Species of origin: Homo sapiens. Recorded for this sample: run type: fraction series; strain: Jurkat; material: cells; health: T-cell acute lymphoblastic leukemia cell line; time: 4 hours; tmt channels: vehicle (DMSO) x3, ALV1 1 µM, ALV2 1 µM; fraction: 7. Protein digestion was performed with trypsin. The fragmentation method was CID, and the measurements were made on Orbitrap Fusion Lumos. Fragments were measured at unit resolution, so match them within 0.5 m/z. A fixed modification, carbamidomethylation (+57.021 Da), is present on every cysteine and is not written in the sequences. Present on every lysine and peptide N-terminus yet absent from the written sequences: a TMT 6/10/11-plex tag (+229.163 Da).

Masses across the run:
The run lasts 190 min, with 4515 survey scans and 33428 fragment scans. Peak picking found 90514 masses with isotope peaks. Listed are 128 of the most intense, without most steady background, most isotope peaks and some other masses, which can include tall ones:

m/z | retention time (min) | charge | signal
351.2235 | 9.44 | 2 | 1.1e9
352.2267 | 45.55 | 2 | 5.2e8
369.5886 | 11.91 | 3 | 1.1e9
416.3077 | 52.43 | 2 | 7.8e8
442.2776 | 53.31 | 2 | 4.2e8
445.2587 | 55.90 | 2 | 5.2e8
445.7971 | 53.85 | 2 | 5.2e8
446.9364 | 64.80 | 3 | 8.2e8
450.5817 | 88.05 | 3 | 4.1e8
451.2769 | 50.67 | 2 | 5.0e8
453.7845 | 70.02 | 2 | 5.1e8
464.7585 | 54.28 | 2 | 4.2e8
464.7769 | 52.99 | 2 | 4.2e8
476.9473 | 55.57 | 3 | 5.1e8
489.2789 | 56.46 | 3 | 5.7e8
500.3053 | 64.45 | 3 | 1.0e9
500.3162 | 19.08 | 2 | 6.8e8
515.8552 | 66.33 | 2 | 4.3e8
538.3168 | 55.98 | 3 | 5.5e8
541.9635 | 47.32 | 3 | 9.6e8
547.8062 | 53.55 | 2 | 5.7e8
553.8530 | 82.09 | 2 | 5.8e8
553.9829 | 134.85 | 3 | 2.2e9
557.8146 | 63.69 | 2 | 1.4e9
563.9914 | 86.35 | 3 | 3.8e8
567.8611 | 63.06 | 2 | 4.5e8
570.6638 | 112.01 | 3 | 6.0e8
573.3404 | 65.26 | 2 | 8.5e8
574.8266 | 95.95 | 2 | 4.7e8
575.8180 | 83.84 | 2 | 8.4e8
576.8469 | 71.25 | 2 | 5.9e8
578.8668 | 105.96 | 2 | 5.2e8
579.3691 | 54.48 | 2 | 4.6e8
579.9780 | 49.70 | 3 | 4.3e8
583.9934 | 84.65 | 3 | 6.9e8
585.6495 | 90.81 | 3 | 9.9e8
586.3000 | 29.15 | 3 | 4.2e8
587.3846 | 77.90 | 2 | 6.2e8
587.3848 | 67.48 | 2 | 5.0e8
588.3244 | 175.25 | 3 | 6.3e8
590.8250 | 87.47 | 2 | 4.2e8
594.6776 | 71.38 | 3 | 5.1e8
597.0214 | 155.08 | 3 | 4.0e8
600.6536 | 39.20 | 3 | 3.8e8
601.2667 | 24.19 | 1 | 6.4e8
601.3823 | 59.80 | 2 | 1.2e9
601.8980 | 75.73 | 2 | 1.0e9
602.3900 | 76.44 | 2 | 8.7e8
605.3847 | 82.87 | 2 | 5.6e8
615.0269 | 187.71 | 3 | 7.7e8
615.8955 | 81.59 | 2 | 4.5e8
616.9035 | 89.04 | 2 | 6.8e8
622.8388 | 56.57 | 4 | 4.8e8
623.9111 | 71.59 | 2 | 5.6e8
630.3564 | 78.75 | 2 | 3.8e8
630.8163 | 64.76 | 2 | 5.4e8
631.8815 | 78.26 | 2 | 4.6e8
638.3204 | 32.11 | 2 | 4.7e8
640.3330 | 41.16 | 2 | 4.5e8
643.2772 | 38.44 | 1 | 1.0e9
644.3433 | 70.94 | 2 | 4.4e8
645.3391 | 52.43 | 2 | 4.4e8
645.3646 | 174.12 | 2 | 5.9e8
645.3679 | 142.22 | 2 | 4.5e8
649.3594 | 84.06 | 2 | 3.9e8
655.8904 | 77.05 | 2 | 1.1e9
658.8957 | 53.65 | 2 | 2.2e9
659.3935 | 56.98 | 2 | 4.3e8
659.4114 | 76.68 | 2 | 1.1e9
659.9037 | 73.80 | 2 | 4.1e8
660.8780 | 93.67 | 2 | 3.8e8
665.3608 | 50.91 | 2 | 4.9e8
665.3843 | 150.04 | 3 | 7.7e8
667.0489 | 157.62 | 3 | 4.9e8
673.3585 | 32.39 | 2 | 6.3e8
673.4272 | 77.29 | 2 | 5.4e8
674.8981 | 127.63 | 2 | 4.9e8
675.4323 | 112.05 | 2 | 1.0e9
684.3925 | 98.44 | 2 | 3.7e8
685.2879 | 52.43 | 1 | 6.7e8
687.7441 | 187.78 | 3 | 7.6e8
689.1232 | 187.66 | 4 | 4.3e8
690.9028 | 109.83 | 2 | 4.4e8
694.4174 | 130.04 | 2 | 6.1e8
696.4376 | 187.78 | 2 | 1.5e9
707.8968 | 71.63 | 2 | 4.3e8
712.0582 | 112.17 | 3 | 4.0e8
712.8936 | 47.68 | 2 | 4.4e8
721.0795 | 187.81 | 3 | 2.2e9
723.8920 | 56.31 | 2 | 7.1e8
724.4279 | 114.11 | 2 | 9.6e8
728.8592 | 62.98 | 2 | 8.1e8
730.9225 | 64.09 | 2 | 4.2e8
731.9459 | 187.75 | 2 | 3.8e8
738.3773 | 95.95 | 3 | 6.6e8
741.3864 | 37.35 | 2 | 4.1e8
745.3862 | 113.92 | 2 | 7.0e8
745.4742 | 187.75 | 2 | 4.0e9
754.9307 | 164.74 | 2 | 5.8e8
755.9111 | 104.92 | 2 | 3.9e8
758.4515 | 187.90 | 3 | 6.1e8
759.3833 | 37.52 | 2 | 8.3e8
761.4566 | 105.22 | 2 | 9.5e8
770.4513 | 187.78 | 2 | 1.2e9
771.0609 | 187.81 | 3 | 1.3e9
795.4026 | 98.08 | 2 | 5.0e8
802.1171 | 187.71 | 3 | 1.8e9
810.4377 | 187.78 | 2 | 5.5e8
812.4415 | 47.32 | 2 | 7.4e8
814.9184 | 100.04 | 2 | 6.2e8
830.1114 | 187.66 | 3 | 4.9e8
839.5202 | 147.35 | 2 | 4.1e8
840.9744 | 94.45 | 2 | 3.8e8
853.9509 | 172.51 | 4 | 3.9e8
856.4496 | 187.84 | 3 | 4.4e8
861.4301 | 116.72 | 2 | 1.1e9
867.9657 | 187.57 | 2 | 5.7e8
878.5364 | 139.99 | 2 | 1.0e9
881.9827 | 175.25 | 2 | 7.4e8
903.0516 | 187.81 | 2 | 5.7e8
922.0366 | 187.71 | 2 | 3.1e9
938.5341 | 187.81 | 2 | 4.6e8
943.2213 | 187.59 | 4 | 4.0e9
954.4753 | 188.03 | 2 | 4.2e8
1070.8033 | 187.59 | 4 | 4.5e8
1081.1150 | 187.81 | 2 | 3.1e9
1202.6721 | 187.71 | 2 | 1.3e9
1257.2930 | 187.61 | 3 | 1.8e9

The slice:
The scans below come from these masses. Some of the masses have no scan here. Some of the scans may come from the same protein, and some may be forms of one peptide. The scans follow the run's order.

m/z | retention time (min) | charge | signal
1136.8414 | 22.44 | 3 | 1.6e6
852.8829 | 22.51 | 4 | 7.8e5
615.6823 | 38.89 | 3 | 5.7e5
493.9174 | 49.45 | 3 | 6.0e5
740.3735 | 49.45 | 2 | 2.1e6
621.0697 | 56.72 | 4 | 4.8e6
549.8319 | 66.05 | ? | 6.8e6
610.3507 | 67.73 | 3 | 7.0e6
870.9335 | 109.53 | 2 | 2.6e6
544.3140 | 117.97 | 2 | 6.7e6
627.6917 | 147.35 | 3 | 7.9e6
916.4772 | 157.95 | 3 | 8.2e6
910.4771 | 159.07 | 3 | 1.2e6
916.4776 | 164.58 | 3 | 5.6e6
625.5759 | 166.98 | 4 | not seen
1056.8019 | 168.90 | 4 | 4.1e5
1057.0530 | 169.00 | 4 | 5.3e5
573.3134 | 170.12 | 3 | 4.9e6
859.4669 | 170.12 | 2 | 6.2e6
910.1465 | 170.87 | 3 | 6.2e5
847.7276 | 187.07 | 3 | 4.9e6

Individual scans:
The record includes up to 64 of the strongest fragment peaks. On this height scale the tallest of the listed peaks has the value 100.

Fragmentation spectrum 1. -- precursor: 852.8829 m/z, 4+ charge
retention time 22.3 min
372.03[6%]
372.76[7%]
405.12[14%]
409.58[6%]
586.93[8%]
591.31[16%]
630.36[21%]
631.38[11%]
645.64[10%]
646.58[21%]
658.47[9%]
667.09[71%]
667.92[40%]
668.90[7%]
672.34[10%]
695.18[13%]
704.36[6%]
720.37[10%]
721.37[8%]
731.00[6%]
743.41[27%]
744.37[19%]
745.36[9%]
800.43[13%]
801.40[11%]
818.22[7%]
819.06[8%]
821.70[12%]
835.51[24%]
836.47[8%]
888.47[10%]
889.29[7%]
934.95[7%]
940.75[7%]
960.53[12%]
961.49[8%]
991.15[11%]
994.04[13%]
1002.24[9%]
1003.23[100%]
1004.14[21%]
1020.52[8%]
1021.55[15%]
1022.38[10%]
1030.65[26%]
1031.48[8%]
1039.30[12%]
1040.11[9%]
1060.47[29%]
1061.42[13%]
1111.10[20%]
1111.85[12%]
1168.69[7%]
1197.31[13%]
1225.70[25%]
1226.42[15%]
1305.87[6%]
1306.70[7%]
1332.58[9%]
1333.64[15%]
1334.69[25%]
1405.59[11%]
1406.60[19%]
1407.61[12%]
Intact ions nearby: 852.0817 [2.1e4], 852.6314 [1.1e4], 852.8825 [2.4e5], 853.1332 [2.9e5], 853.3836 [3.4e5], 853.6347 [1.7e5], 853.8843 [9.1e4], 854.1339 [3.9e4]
Proposed sequence: TQGNIGCGGDTDPGQSSSQPSQDGQESVTER (confidence 0.90)
Peak identities:
- 405.12: y3
- 591.31: y5
- 630.36: b4
- 631.38: b4 13C
- 667.09: y12²⁺
- 720.37: y6
- 731.00: y13²⁺
- 743.41: b5
- 800.43: b6
- 835.51: b15-H2O²⁺
- 960.53: b7
- 961.49: b7 13C
- 1020.52: y9
- 1332.58: y12
- 1333.64: y26²⁺
- 1405.59: b12

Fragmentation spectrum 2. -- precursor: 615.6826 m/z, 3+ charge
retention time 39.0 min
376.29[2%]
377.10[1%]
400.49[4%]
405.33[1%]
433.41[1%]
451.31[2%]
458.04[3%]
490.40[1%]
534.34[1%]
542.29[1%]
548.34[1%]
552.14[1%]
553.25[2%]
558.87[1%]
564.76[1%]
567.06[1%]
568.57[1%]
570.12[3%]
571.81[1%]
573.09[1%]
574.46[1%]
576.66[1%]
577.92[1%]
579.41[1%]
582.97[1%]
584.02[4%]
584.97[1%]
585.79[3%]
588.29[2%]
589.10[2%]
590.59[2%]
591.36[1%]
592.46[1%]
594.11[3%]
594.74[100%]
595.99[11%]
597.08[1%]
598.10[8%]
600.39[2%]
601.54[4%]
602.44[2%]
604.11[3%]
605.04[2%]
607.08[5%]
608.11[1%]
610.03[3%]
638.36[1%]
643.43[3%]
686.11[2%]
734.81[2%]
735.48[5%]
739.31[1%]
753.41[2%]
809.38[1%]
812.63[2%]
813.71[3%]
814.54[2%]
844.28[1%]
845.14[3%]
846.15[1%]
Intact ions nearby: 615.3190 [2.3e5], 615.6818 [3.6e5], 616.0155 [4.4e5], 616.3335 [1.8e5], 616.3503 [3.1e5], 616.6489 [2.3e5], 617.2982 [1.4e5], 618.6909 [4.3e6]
Proposed sequence: M[Oxidation]PAVGTEDRPLGK (confidence 0.90)
Peak identities:
- 376.29: y1
- 601.54: y9²⁺
- 643.43: y4

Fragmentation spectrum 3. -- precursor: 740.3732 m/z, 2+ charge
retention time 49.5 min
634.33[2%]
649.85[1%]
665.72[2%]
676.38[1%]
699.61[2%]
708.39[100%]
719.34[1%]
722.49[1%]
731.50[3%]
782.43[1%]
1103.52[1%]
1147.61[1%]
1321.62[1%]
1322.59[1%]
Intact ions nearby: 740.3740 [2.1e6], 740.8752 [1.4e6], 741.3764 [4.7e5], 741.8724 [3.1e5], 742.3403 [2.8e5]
Proposed sequence: FQEM[Oxidation]CYK (confidence 0.90)
Peak identities:
- 699.61: y3
- 731.50: precursor-H2O²⁺

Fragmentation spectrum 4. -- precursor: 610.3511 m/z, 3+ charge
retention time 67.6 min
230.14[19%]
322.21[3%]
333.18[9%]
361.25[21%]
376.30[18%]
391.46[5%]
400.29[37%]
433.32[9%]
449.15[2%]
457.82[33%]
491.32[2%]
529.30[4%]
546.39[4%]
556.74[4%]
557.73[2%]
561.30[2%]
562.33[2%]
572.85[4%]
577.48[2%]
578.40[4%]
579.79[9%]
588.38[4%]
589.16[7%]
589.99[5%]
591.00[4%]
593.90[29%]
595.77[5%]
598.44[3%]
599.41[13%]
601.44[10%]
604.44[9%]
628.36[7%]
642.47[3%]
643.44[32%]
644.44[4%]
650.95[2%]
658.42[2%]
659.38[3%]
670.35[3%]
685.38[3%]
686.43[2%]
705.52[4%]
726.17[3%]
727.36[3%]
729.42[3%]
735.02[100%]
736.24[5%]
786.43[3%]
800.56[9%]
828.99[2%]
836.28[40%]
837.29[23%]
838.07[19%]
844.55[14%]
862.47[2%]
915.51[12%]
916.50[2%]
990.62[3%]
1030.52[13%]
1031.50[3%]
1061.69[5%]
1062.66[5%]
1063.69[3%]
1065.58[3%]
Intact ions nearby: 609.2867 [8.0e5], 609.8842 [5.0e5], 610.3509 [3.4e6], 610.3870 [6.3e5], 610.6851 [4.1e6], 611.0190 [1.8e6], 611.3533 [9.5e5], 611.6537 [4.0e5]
Against scan 2, the neutral mass is about 15.99 Da lighter. The peaks in common include scan 2's y1, y4 and y9²⁺.
Proposed sequence: MPAVGTEDRPLGK (confidence 0.99)
Peak identities:
- 322.21: y4²⁺
- 333.18: a1
- 361.25: b1
- 376.30: y1
- 400.29: y5²⁺
- 433.32: y2
- 457.82: y6²⁺
- 529.30: b3
- 546.39: y3
- 572.85: y8²⁺
- 593.90: b9²⁺
- 601.44: y9²⁺
- 604.44: precursor-H2O³⁺
- 628.36: b4
- 643.44: y4
- 644.44: y4 13C
- 650.95: y10²⁺
- 685.38: b5
- 735.02: y12²⁺
- 786.43: b6
- 915.51: b7
- 916.50: b7 13C
- 1030.52: b8
- 1031.50: b8 13C

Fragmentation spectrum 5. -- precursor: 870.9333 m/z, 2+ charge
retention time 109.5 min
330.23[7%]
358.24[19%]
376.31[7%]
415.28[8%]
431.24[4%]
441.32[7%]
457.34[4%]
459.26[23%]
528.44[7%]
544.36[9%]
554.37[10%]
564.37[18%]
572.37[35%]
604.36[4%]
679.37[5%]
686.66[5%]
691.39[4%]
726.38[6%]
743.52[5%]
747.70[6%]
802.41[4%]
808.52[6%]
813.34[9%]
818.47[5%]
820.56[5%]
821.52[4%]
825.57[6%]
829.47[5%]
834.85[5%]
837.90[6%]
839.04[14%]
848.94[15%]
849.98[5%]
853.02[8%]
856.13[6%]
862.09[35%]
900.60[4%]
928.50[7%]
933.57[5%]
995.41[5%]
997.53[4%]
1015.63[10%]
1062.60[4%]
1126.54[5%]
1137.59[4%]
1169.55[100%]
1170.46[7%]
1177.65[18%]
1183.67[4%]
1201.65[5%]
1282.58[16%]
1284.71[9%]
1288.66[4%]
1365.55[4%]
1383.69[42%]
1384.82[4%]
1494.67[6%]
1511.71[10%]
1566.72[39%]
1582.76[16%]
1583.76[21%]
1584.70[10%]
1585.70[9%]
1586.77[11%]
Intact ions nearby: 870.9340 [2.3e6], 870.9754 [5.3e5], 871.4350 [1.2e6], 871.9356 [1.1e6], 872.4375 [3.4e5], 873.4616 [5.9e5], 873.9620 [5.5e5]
Proposed sequence: QTLPCVSWSYDR (confidence 0.99)
Peak identities:
- 330.23: a1
- 358.24: b1
- 431.24: a2
- 441.32: b2-H2O
- 459.26: b2
- 544.36: a3
- 554.37: b3-H2O
- 572.37: b3
- 726.38: y5
- 813.34: y6
- 829.47: b5
- 862.09: precursor-H2O²⁺
- 900.60: a6
- 928.50: b6
- 997.53: b7-H2O
- 1015.63: b7
- 1169.55: y9
- 1170.46: y9 13C
- 1183.67: b8-H2O
- 1201.65: b8
- 1282.58: y10
- 1288.66: b9
- 1365.55: y11-H2O
- 1383.69: y11
- 1384.82: y11 13C
- 1566.72: b11

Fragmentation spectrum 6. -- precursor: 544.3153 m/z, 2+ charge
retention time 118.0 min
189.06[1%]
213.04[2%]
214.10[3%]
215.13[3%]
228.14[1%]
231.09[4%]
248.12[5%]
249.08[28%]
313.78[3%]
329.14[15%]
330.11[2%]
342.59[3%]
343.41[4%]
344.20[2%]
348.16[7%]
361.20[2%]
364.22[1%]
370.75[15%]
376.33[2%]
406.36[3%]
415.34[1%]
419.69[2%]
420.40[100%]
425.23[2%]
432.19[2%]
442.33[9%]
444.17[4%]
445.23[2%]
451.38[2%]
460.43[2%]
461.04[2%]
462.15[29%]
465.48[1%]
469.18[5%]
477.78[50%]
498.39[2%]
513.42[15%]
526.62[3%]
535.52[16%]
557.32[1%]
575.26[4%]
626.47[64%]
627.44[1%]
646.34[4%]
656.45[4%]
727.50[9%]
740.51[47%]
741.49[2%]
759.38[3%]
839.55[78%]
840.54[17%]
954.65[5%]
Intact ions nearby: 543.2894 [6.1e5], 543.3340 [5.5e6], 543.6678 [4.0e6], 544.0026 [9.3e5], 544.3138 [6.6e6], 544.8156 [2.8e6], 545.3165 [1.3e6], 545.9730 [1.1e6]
Proposed sequence: VIAINVDD (confidence 0.99)
Peak identities:
- 231.09: y2-H2O
- 249.08: y2
- 329.14: b1
- 348.16: y3
- 442.33: b2
- 444.17: y4-H2O
- 462.15: y4
- 513.42: b3
- 535.52: precursor-H2O²⁺
- 575.26: y5
- 626.47: b4
- 627.44: b4 13C
- 646.34: y6
- 740.51: b5
- 759.38: y7
- 839.55: b6
- 840.54: b6 13C
- 954.65: b7

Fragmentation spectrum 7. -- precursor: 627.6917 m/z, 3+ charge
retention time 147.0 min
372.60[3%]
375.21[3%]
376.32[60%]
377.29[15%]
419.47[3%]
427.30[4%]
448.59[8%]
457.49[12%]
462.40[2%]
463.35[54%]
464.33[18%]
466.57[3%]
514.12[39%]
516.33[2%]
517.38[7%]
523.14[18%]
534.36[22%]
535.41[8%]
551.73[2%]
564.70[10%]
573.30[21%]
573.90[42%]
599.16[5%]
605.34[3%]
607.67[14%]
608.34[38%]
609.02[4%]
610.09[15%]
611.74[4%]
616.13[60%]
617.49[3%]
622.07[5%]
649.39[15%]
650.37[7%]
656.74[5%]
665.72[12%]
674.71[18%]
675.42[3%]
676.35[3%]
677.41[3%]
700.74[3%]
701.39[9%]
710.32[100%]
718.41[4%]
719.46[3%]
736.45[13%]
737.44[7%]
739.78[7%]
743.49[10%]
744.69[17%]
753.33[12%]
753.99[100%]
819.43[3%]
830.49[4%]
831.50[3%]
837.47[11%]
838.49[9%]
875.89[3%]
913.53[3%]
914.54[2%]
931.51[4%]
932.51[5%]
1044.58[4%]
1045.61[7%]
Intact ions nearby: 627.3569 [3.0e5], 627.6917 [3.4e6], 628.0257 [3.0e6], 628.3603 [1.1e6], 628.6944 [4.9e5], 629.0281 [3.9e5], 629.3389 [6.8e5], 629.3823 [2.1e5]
Proposed sequence: SEALLSTLTSDASK (confidence 0.99)
Peak identities:
- 376.32: y1
- 377.29: y1 13C
- 457.49: b7-H2O²⁺
- 463.35: y2
- 464.33: y2 13C
- 514.12: b8-H2O²⁺
- 516.33: y3-H2O
- 523.14: b8²⁺
- 534.36: y3
- 535.41: y3 13C
- 573.30: b9²⁺
- 649.39: y4
- 650.37: y4 13C
- 674.71: b11²⁺ or y11-NH3²⁺
- 710.32: b12²⁺
- 736.45: y5
- 737.44: y5 13C
- 743.49: b5
- 744.69: b13-H2O²⁺
- 753.33: b13²⁺
- 819.43: y6-H2O
- 830.49: b6
- 837.47: y6
- 913.53: b7-H2O
- 931.51: b7
- 932.51: y7-H2O
- 1044.58: b8

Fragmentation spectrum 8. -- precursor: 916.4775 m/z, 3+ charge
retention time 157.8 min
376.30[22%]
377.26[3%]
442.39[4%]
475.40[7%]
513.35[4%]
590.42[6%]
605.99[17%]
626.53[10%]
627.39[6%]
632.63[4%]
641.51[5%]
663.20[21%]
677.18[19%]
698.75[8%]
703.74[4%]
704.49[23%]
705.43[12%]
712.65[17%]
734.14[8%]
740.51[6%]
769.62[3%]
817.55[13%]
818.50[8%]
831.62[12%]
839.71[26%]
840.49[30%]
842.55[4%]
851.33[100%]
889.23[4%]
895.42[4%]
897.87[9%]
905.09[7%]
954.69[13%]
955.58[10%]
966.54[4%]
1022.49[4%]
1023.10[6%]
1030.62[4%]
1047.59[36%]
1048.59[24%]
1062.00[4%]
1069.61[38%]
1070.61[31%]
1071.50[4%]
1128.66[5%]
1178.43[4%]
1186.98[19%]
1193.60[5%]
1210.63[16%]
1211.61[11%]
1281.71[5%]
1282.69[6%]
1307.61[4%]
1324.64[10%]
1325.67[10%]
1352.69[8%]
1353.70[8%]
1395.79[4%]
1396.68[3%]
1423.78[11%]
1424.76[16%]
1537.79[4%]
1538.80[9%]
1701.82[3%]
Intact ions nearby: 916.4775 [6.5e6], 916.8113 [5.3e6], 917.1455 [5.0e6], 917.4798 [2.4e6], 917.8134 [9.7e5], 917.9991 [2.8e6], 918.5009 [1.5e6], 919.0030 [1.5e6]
Compared with scan 6, this peptide measures about 1659.79 Da heavier. The peaks in common include that scan's b2, b3, b4, b5 and b7.
Proposed sequence: VIAINVDDPDAANYN[Deamidated]DINDVK (confidence 0.65); else VIAINVDDPDAANYNDIN[Deamidated]DVK (confidence 0.25)
Peak identities, taking the likeliest candidate:
- 376.30: y1
- 377.26: y1 13C
- 442.39: b2
- 475.40: y2
- 513.35: b3
- 590.42: y3
- 605.99: y8²⁺
- 626.53: b4
- 627.39: b4 13C
- 641.51: b10²⁺
- 663.20: y9²⁺
- 677.18: b11²⁺
- 704.49: y4
- 705.43: y4 13C
- 712.65: b12²⁺
- 734.14: y11²⁺
- 740.51: b5
- 769.62: b13²⁺
- 817.55: y5
- 818.50: y5 13C
- 839.71: b6 or y13²⁺
- 851.33: b14²⁺
- 897.87: y14²⁺
- 954.69: b7
- 955.58: b7 13C
- 1022.49: b17²⁺
- 1030.62: y7-NH3
- 1047.59: y7
- 1048.59: y7 13C
- 1069.61: b8
- 1070.61: b8 13C
- 1186.98: b20²⁺
- 1193.60: y8-NH3
- 1210.63: y8
- 1211.61: y8 13C
- 1281.71: b10
- 1307.61: y9-NH3
- 1324.64: y9
- 1325.67: y9 13C
- 1352.69: b11
- 1353.70: b11 13C
- 1395.79: y10
- 1396.68: y10 13C
- 1423.78: b12
- 1537.79: b13

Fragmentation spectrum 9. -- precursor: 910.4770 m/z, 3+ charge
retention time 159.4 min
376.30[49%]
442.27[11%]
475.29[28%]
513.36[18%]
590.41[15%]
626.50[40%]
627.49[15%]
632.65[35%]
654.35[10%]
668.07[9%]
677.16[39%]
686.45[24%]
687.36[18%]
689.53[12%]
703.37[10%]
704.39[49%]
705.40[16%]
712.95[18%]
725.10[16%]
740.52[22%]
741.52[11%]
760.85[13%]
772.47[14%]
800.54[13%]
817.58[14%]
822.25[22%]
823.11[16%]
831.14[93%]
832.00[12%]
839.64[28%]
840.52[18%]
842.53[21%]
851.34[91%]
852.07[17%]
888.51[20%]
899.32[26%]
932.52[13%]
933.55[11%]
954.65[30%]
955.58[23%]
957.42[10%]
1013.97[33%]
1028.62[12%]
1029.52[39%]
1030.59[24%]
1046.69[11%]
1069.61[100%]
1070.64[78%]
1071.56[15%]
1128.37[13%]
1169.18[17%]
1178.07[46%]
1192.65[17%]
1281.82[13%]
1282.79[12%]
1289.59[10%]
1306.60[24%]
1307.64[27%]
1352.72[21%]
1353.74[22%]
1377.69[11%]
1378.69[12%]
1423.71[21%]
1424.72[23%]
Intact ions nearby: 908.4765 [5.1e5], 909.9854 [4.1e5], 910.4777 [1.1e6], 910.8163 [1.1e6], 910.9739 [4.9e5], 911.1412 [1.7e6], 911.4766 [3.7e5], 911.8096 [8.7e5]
Compared with scan 6, this peptide measures about 1641.79 Da heavier. Recurring here: scan 6's b2, b3, b4, b5, b6 and b7.
Proposed sequence: VIAINVDDPDAAN[Ammonia-loss]YNDINDVK (confidence 0.55); else VIAINVDDPDAANYN[Ammonia-loss]DINDVK (confidence 0.20); else none of these (confidence 0.25)
Peak identities, taking the likeliest candidate:
- 376.30: y1
- 442.27: b2
- 475.29: y2
- 513.36: b3
- 590.41: y3
- 626.50: b4
- 627.49: b4 13C
- 632.65: b10-H2O²⁺
- 668.07: b11-H2O²⁺
- 677.16: b11²⁺
- 686.45: y4-H2O
- 689.53: y10²⁺
- 703.37: b12-H2O²⁺
- 704.39: y4
- 705.40: y4 13C
- 725.10: y11²⁺
- 740.52: b5
- 741.52: b5 13C
- 760.85: b13²⁺
- 800.54: y5-NH3
- 817.58: y5
- 831.14: y13²⁺
- 839.64: b6
- 840.52: b6 13C
- 842.53: b14²⁺
- 888.51: y14²⁺
- 932.52: y6
- 954.65: b7
- 955.58: b7 13C
- 1013.97: b17²⁺
- 1028.62: y7-H2O
- 1029.52: y7-NH3
- 1030.59: y7-NH3 13C
- 1046.69: y7
- 1069.61: b8
- 1128.37: b19²⁺
- 1178.07: b20²⁺
- 1281.82: b10
- 1282.79: b10 13C
- 1306.60: y9
- 1352.72: b11
- 1353.74: b11 13C
- 1377.69: y10
- 1423.71: b12
- 1424.72: b12 13C

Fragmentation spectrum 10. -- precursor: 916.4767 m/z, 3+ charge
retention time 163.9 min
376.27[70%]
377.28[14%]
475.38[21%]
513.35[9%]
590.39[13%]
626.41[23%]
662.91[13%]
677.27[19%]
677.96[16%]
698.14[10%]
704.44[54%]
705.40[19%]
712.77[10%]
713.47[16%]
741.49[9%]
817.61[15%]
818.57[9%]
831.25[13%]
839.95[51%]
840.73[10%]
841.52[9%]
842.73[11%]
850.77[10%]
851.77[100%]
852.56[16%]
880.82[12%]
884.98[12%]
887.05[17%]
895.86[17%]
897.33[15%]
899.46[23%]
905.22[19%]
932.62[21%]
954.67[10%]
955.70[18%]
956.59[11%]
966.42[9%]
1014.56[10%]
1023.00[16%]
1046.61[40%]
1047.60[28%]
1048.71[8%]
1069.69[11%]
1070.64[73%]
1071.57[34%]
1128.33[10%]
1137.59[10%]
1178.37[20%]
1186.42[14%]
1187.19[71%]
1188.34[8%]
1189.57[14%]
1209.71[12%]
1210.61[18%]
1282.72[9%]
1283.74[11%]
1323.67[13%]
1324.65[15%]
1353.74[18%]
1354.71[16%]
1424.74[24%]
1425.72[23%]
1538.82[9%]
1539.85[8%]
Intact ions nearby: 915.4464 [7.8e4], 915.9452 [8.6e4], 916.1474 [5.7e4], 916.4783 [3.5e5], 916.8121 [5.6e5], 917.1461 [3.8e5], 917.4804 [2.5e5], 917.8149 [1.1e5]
Proposed sequence: VIAIN[Deamidated]VDDPDAANYNDINDVK (confidence 0.98)
Peak identities:
- 376.27: y1
- 377.28: y1 13C
- 475.38: y2
- 513.35: b3
- 590.39: y3
- 626.41: b4
- 698.14: y10²⁺
- 704.44: y4
- 705.40: y4 13C
- 741.49: b5
- 817.61: y5
- 818.57: y5 13C
- 851.77: b14²⁺
- 899.46: b15-H2O²⁺
- 932.62: y6
- 954.67: y15²⁺
- 955.70: b7
- 956.59: b7 13C
- 1023.00: b17²⁺
- 1046.61: y7
- 1047.60: y7 13C
- 1070.64: b8
- 1071.57: b8 13C
- 1209.71: y8
- 1282.72: b10
- 1323.67: y9
- 1353.74: b11
- 1354.71: b11 13C
- 1424.74: b12
- 1425.72: b12 13C
- 1538.82: b13
- 1539.85: b13 13C

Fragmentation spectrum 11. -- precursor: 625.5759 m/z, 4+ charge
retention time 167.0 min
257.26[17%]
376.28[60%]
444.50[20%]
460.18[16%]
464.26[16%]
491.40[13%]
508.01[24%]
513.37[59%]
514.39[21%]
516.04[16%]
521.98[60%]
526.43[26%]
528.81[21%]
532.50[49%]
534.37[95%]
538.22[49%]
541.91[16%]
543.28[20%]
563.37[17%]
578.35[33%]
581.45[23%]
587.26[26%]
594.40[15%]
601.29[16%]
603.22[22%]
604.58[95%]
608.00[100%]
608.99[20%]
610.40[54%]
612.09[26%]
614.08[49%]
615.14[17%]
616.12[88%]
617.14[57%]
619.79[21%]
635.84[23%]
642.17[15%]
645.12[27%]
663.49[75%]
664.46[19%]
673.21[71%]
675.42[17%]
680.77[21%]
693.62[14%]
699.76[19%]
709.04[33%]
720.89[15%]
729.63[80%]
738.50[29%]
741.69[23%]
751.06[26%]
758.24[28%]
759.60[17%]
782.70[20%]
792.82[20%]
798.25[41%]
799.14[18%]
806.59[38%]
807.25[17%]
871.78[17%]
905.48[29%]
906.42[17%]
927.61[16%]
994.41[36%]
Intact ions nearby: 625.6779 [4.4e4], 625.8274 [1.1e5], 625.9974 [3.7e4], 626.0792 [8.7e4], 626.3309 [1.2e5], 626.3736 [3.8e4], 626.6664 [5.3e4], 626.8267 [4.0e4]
Proposed sequence: DDGQLFHIDFGHFLDHK (confidence 0.99)
Peak identities:
- 257.26: y2²⁺
- 376.28: y1
- 460.18: b2
- 513.37: y2
- 514.39: y2 13C
- 521.98: b7²⁺
- 532.50: y11³⁺
- 538.22: b12³⁺
- 541.91: y7²⁺
- 578.35: b8²⁺
- 635.84: b9²⁺
- 673.21: y9²⁺
- 709.04: b16³⁺ or b10²⁺
- 729.63: y10²⁺
- 798.25: y11²⁺
- 806.59: b12²⁺
- 905.48: b6
- 906.42: b6 13C
- 994.41: b15²⁺

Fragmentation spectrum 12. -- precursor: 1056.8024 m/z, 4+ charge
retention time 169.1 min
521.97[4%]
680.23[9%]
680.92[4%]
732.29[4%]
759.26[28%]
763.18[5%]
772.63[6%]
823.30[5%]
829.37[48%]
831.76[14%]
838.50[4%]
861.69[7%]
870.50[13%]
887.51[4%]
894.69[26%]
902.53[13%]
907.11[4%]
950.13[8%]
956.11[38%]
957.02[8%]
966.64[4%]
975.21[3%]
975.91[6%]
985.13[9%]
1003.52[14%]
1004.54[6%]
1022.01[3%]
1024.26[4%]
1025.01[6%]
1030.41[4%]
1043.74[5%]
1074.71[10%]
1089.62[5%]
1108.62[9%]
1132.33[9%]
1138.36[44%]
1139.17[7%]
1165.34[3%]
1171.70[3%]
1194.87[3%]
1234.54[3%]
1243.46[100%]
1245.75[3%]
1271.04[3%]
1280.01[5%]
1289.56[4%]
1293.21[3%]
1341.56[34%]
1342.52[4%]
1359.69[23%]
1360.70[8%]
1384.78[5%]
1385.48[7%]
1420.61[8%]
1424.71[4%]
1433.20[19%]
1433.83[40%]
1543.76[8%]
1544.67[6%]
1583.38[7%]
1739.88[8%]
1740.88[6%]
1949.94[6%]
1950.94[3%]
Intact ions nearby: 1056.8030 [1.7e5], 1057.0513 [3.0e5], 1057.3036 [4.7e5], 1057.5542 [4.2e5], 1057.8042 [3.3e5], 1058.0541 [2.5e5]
Proposed sequence: EGGTASVATGPDSPSPVPLPPGKPALPGADGTPFGCPPGR (confidence 0.90)
Peak identities:
- 732.29: b6
- 759.26: y21³⁺
- 829.37: y23³⁺
- 870.50: y8-NH3 or b17²⁺
- 887.51: y8
- 894.69: y25³⁺
- 902.53: b8
- 956.11: y27³⁺
- 985.13: y28³⁺
- 1003.52: b9
- 1004.54: b9 13C
- 1024.26: b20²⁺
- 1074.71: y31³⁺
- 1089.62: y20²⁺
- 1108.62: y32³⁺
- 1132.33: y33³⁺
- 1138.36: y21²⁺
- 1194.87: y22²⁺
- 1243.46: y23²⁺
- 1280.01: b23²⁺
- 1341.56: y25²⁺
- 1359.69: b13
- 1360.70: b13 13C
- 1384.78: y26²⁺
- 1433.20: y27²⁺
- 1543.76: b15
- 1544.67: b15 13C
- 1739.88: b17
- 1740.88: b17 13C
- 1949.94: b19
- 1950.94: b19 13C

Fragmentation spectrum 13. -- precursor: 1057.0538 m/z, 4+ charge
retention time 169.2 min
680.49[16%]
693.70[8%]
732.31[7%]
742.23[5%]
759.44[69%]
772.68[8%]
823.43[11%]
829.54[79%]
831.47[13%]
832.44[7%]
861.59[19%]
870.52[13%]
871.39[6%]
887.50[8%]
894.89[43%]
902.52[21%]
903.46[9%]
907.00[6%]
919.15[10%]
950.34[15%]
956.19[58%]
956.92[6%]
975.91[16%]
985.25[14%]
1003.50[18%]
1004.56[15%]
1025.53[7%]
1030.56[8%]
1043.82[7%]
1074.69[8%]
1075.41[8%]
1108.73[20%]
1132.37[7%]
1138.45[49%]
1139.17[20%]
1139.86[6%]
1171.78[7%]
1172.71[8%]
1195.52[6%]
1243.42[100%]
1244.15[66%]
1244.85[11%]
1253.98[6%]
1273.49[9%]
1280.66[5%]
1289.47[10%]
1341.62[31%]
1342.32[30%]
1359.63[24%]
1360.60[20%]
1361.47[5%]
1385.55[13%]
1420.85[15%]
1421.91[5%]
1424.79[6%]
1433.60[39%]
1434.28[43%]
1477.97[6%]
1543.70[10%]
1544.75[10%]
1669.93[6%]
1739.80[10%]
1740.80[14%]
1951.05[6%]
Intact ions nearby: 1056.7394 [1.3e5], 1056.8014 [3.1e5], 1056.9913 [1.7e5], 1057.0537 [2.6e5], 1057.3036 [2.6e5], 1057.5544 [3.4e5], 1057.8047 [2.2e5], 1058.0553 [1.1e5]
Proposed sequence: EGGTASVATGPDSPSPVPLPPGKPALPGADGTPFGCPPGR at M+1 (confidence 0.90)
Peak identities:
- 680.49: b13²⁺
- 693.70: y14²⁺
- 732.31: b6
- 759.44: y21³⁺
- 829.54: y23³⁺
- 831.47: b7
- 832.44: b7 13C
- 870.52: b17²⁺ or y8-NH3
- 887.50: y8
- 894.89: y25³⁺
- 902.52: b8
- 903.46: b8 13C
- 919.15: b18²⁺
- 956.19: y27³⁺
- 985.25: y28³⁺ or b9-H2O
- 1003.50: b9
- 1074.69: y31³⁺
- 1138.45: y21²⁺
- 1243.42: y23²⁺
- 1289.47: y39³⁺
- 1341.62: y25²⁺ or b13-H2O
- 1359.63: b13
- 1360.60: b13 13C
- 1385.55: y14
- 1433.60: y27²⁺
- 1543.70: b15
- 1544.75: b15 13C
- 1739.80: b17

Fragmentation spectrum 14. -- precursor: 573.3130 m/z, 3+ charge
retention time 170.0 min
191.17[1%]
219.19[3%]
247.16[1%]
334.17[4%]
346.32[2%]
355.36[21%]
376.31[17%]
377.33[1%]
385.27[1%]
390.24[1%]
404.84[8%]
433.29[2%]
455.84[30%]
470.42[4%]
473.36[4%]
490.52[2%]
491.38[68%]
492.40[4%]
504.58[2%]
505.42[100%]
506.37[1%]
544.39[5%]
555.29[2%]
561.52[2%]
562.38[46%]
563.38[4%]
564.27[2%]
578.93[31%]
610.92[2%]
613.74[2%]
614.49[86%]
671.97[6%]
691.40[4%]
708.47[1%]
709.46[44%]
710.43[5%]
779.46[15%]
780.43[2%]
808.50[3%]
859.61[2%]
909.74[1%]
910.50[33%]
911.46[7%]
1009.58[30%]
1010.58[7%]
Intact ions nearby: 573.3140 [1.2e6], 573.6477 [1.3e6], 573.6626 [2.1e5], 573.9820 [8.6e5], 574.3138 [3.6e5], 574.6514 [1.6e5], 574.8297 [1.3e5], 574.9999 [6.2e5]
Proposed sequence: TDYGLMVFADK (confidence 0.99)
Peak identities:
- 355.36: y4²⁺
- 376.31: y1
- 377.33: y1 13C
- 404.84: y5²⁺
- 455.84: b6²⁺
- 470.42: y6²⁺
- 473.36: y2-H2O
- 491.38: y2
- 492.40: y2 13C
- 505.42: b7²⁺
- 544.39: y3-H2O
- 562.38: y3
- 563.38: y3 13C
- 578.93: b8²⁺
- 614.49: b9²⁺
- 671.97: b10²⁺
- 691.40: y4-H2O
- 709.46: y4
- 710.43: y4 13C
- 779.46: b5
- 780.43: b5 13C
- 808.50: y5
- 910.50: b6
- 911.46: b6 13C
- 1009.58: b7
- 1010.58: b7 13C

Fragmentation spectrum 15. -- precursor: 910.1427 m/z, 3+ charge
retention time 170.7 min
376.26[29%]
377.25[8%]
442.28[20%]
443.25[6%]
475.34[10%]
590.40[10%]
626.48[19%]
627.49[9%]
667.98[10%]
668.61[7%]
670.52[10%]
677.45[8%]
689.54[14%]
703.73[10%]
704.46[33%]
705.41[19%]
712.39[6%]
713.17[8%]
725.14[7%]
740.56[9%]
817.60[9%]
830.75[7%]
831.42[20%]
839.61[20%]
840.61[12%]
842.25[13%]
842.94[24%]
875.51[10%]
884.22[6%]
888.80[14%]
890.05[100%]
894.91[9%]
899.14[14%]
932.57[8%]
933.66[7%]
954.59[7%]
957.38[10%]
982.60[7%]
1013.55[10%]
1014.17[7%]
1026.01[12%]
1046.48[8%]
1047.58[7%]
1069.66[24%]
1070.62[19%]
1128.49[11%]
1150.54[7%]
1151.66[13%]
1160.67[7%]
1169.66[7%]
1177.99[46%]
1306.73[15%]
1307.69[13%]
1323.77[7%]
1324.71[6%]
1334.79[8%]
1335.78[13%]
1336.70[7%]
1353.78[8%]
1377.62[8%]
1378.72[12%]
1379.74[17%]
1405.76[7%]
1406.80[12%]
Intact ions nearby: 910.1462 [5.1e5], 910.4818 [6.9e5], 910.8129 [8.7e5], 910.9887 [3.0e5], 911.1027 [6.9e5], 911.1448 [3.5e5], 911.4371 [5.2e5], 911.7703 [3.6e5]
Against scan 10, this peptide measures about 19.00 Da lighter. Shared peaks include scan 10's y1, y2, y3, y4, y5, y6, y7 and y9. Moved by the same mass, divided by the ion's charge: that scan's b11 to 1334.79, b12 to 1405.76, b14²⁺ to 842.25.
Proposed sequence: VIAINVDDPD[Dehydrated]AANYNDINDVK (confidence 0.80); else VIAINVDD[Dehydrated]PDAANYNDINDVK (confidence 0.05); else none of these (confidence 0.15)
Peak identities, taking the likeliest candidate:
- 376.26: y1
- 377.25: y1 13C
- 442.28: b2
- 443.25: b2 13C
- 475.34: y2
- 590.40: y3
- 626.48: b4
- 627.49: b4 13C
- 667.98: b11²⁺
- 703.73: b12²⁺
- 704.46: y4
- 705.41: y4 13C
- 740.56: b5
- 817.60: y5
- 839.61: b6
- 840.61: b6 13C
- 842.25: b14²⁺
- 890.05: b15-H2O²⁺
- 899.14: b15²⁺
- 932.57: y6
- 954.59: b7
- 1046.48: y7
- 1047.58: y7 13C
- 1069.66: b8
- 1070.62: b8 13C
- 1306.73: y9-NH3
- 1307.69: y9-NH3 13C
- 1323.77: y9
- 1324.71: y9 13C
- 1334.79: b11
- 1405.76: b12

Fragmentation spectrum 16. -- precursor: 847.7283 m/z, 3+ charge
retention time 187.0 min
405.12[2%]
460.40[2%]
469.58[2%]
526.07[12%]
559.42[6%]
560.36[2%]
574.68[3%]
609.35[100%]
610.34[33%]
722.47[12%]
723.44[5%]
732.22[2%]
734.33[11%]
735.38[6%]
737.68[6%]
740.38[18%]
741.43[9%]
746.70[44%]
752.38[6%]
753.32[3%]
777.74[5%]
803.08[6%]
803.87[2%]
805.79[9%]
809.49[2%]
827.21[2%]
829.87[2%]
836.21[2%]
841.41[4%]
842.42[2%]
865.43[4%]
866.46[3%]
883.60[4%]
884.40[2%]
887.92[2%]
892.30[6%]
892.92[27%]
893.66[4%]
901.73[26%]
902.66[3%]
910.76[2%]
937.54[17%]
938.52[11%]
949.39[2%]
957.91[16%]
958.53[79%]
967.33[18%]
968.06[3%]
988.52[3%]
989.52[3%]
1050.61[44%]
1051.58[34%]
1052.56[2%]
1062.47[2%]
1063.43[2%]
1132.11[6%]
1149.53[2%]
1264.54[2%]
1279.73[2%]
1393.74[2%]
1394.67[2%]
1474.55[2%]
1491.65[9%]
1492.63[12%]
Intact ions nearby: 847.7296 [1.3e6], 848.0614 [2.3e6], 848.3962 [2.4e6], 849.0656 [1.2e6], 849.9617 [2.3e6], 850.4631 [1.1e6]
Proposed sequence: ESLYSQLPMDCFTMPSYSR (confidence 0.99)
Peak identities:
- 526.07: b7²⁺
- 559.42: b3
- 560.36: b3 13C
- 609.35: y5
- 610.34: y5 13C
- 722.47: b4
- 740.38: y6
- 741.43: y6 13C
- 746.70: y12²⁺
- 803.08: y13²⁺
- 809.49: b5
- 841.41: y7
- 842.42: y7 13C
- 937.54: b6
- 938.52: b6 13C
- 957.91: b14-H2O²⁺
- 967.33: b14²⁺
- 988.52: y8
- 1050.61: b7
- 1051.58: b7 13C
- 1393.74: b10
- 1394.67: y11
- 1491.65: y12

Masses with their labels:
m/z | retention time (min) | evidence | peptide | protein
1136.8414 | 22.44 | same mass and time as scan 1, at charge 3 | TQGNIGCGGDTDPGQSSSQPSQDGQESVTER | MED13L
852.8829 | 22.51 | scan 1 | TQGNIGCGGDTDPGQSSSQPSQDGQESVTER | MED13L
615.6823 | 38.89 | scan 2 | M[Oxidation]PAVGTEDRPLGK | MED13L
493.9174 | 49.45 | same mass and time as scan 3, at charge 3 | FQEM[Oxidation]CYK | PIK3CA
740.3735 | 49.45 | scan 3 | FQEM[Oxidation]CYK | PIK3CA
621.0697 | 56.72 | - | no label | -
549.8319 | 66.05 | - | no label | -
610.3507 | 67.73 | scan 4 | MPAVGTEDRPLGK | MED13L
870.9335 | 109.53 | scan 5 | QTLPCVSWSYDR | MED13L
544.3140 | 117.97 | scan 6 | VIAINVDD | PPA1
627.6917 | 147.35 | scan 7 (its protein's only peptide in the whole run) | SEALLSTLTSDASK | ING3 (rests on one peptide)
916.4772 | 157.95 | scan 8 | VIAINVDDPDAANYN[Deamidated]DINDVK (site uncertain) | PPA1
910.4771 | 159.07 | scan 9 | VIAINVDDPDAAN[Ammonia-loss]YNDINDVK (uncertain) | PPA1, if the peptide is right
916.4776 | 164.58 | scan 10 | VIAIN[Deamidated]VDDPDAANYNDINDVK | PPA1
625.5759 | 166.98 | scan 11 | DDGQLFHIDFGHFLDHK | PIK3CA
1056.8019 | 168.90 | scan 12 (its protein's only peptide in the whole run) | EGGTASVATGPDSPSPVPLPPGKPALPGADGTPFGCPPGR | SAMD1 (rests on one peptide)
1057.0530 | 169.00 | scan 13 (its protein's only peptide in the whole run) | EGGTASVATGPDSPSPVPLPPGKPALPGADGTPFGCPPGR at M+1 | SAMD1 (rests on one peptide)
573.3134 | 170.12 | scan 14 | TDYGLMVFADK | ERCC2
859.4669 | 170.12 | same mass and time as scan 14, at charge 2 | TDYGLMVFADK | ERCC2
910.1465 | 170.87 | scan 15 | VIAINVDDPD[Dehydrated]AANYNDINDVK (site uncertain) | PPA1
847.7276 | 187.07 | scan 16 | ESLYSQLPMDCFTMPSYSR | PIK3CA

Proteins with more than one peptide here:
- Scans 1, 2, 4 and 5: 3 peptides of Mediator of RNA polymerase II transcription subunit 13-like (MED13L, Q71F56). These scans cover residues 834-846, 1252-1263 and 1626-1656 of its 2210 residues.
- Scans 3, 11 and 16: 3 peptides of Phosphatidylinositol 4,5-bisphosphate 3-kinase catalytic subunit alpha isoform (PIK3CA, P42336). These scans cover residues 291-309, 925-941 and 980-986 of its 1068 residues.
- Scans 6, 8, 10 and 15: 2 peptides of Inorganic pyrophosphatase (PPA1, Q15181). These scans cover residues 156-176 of its 289 residues. Scan 9 may belong here too.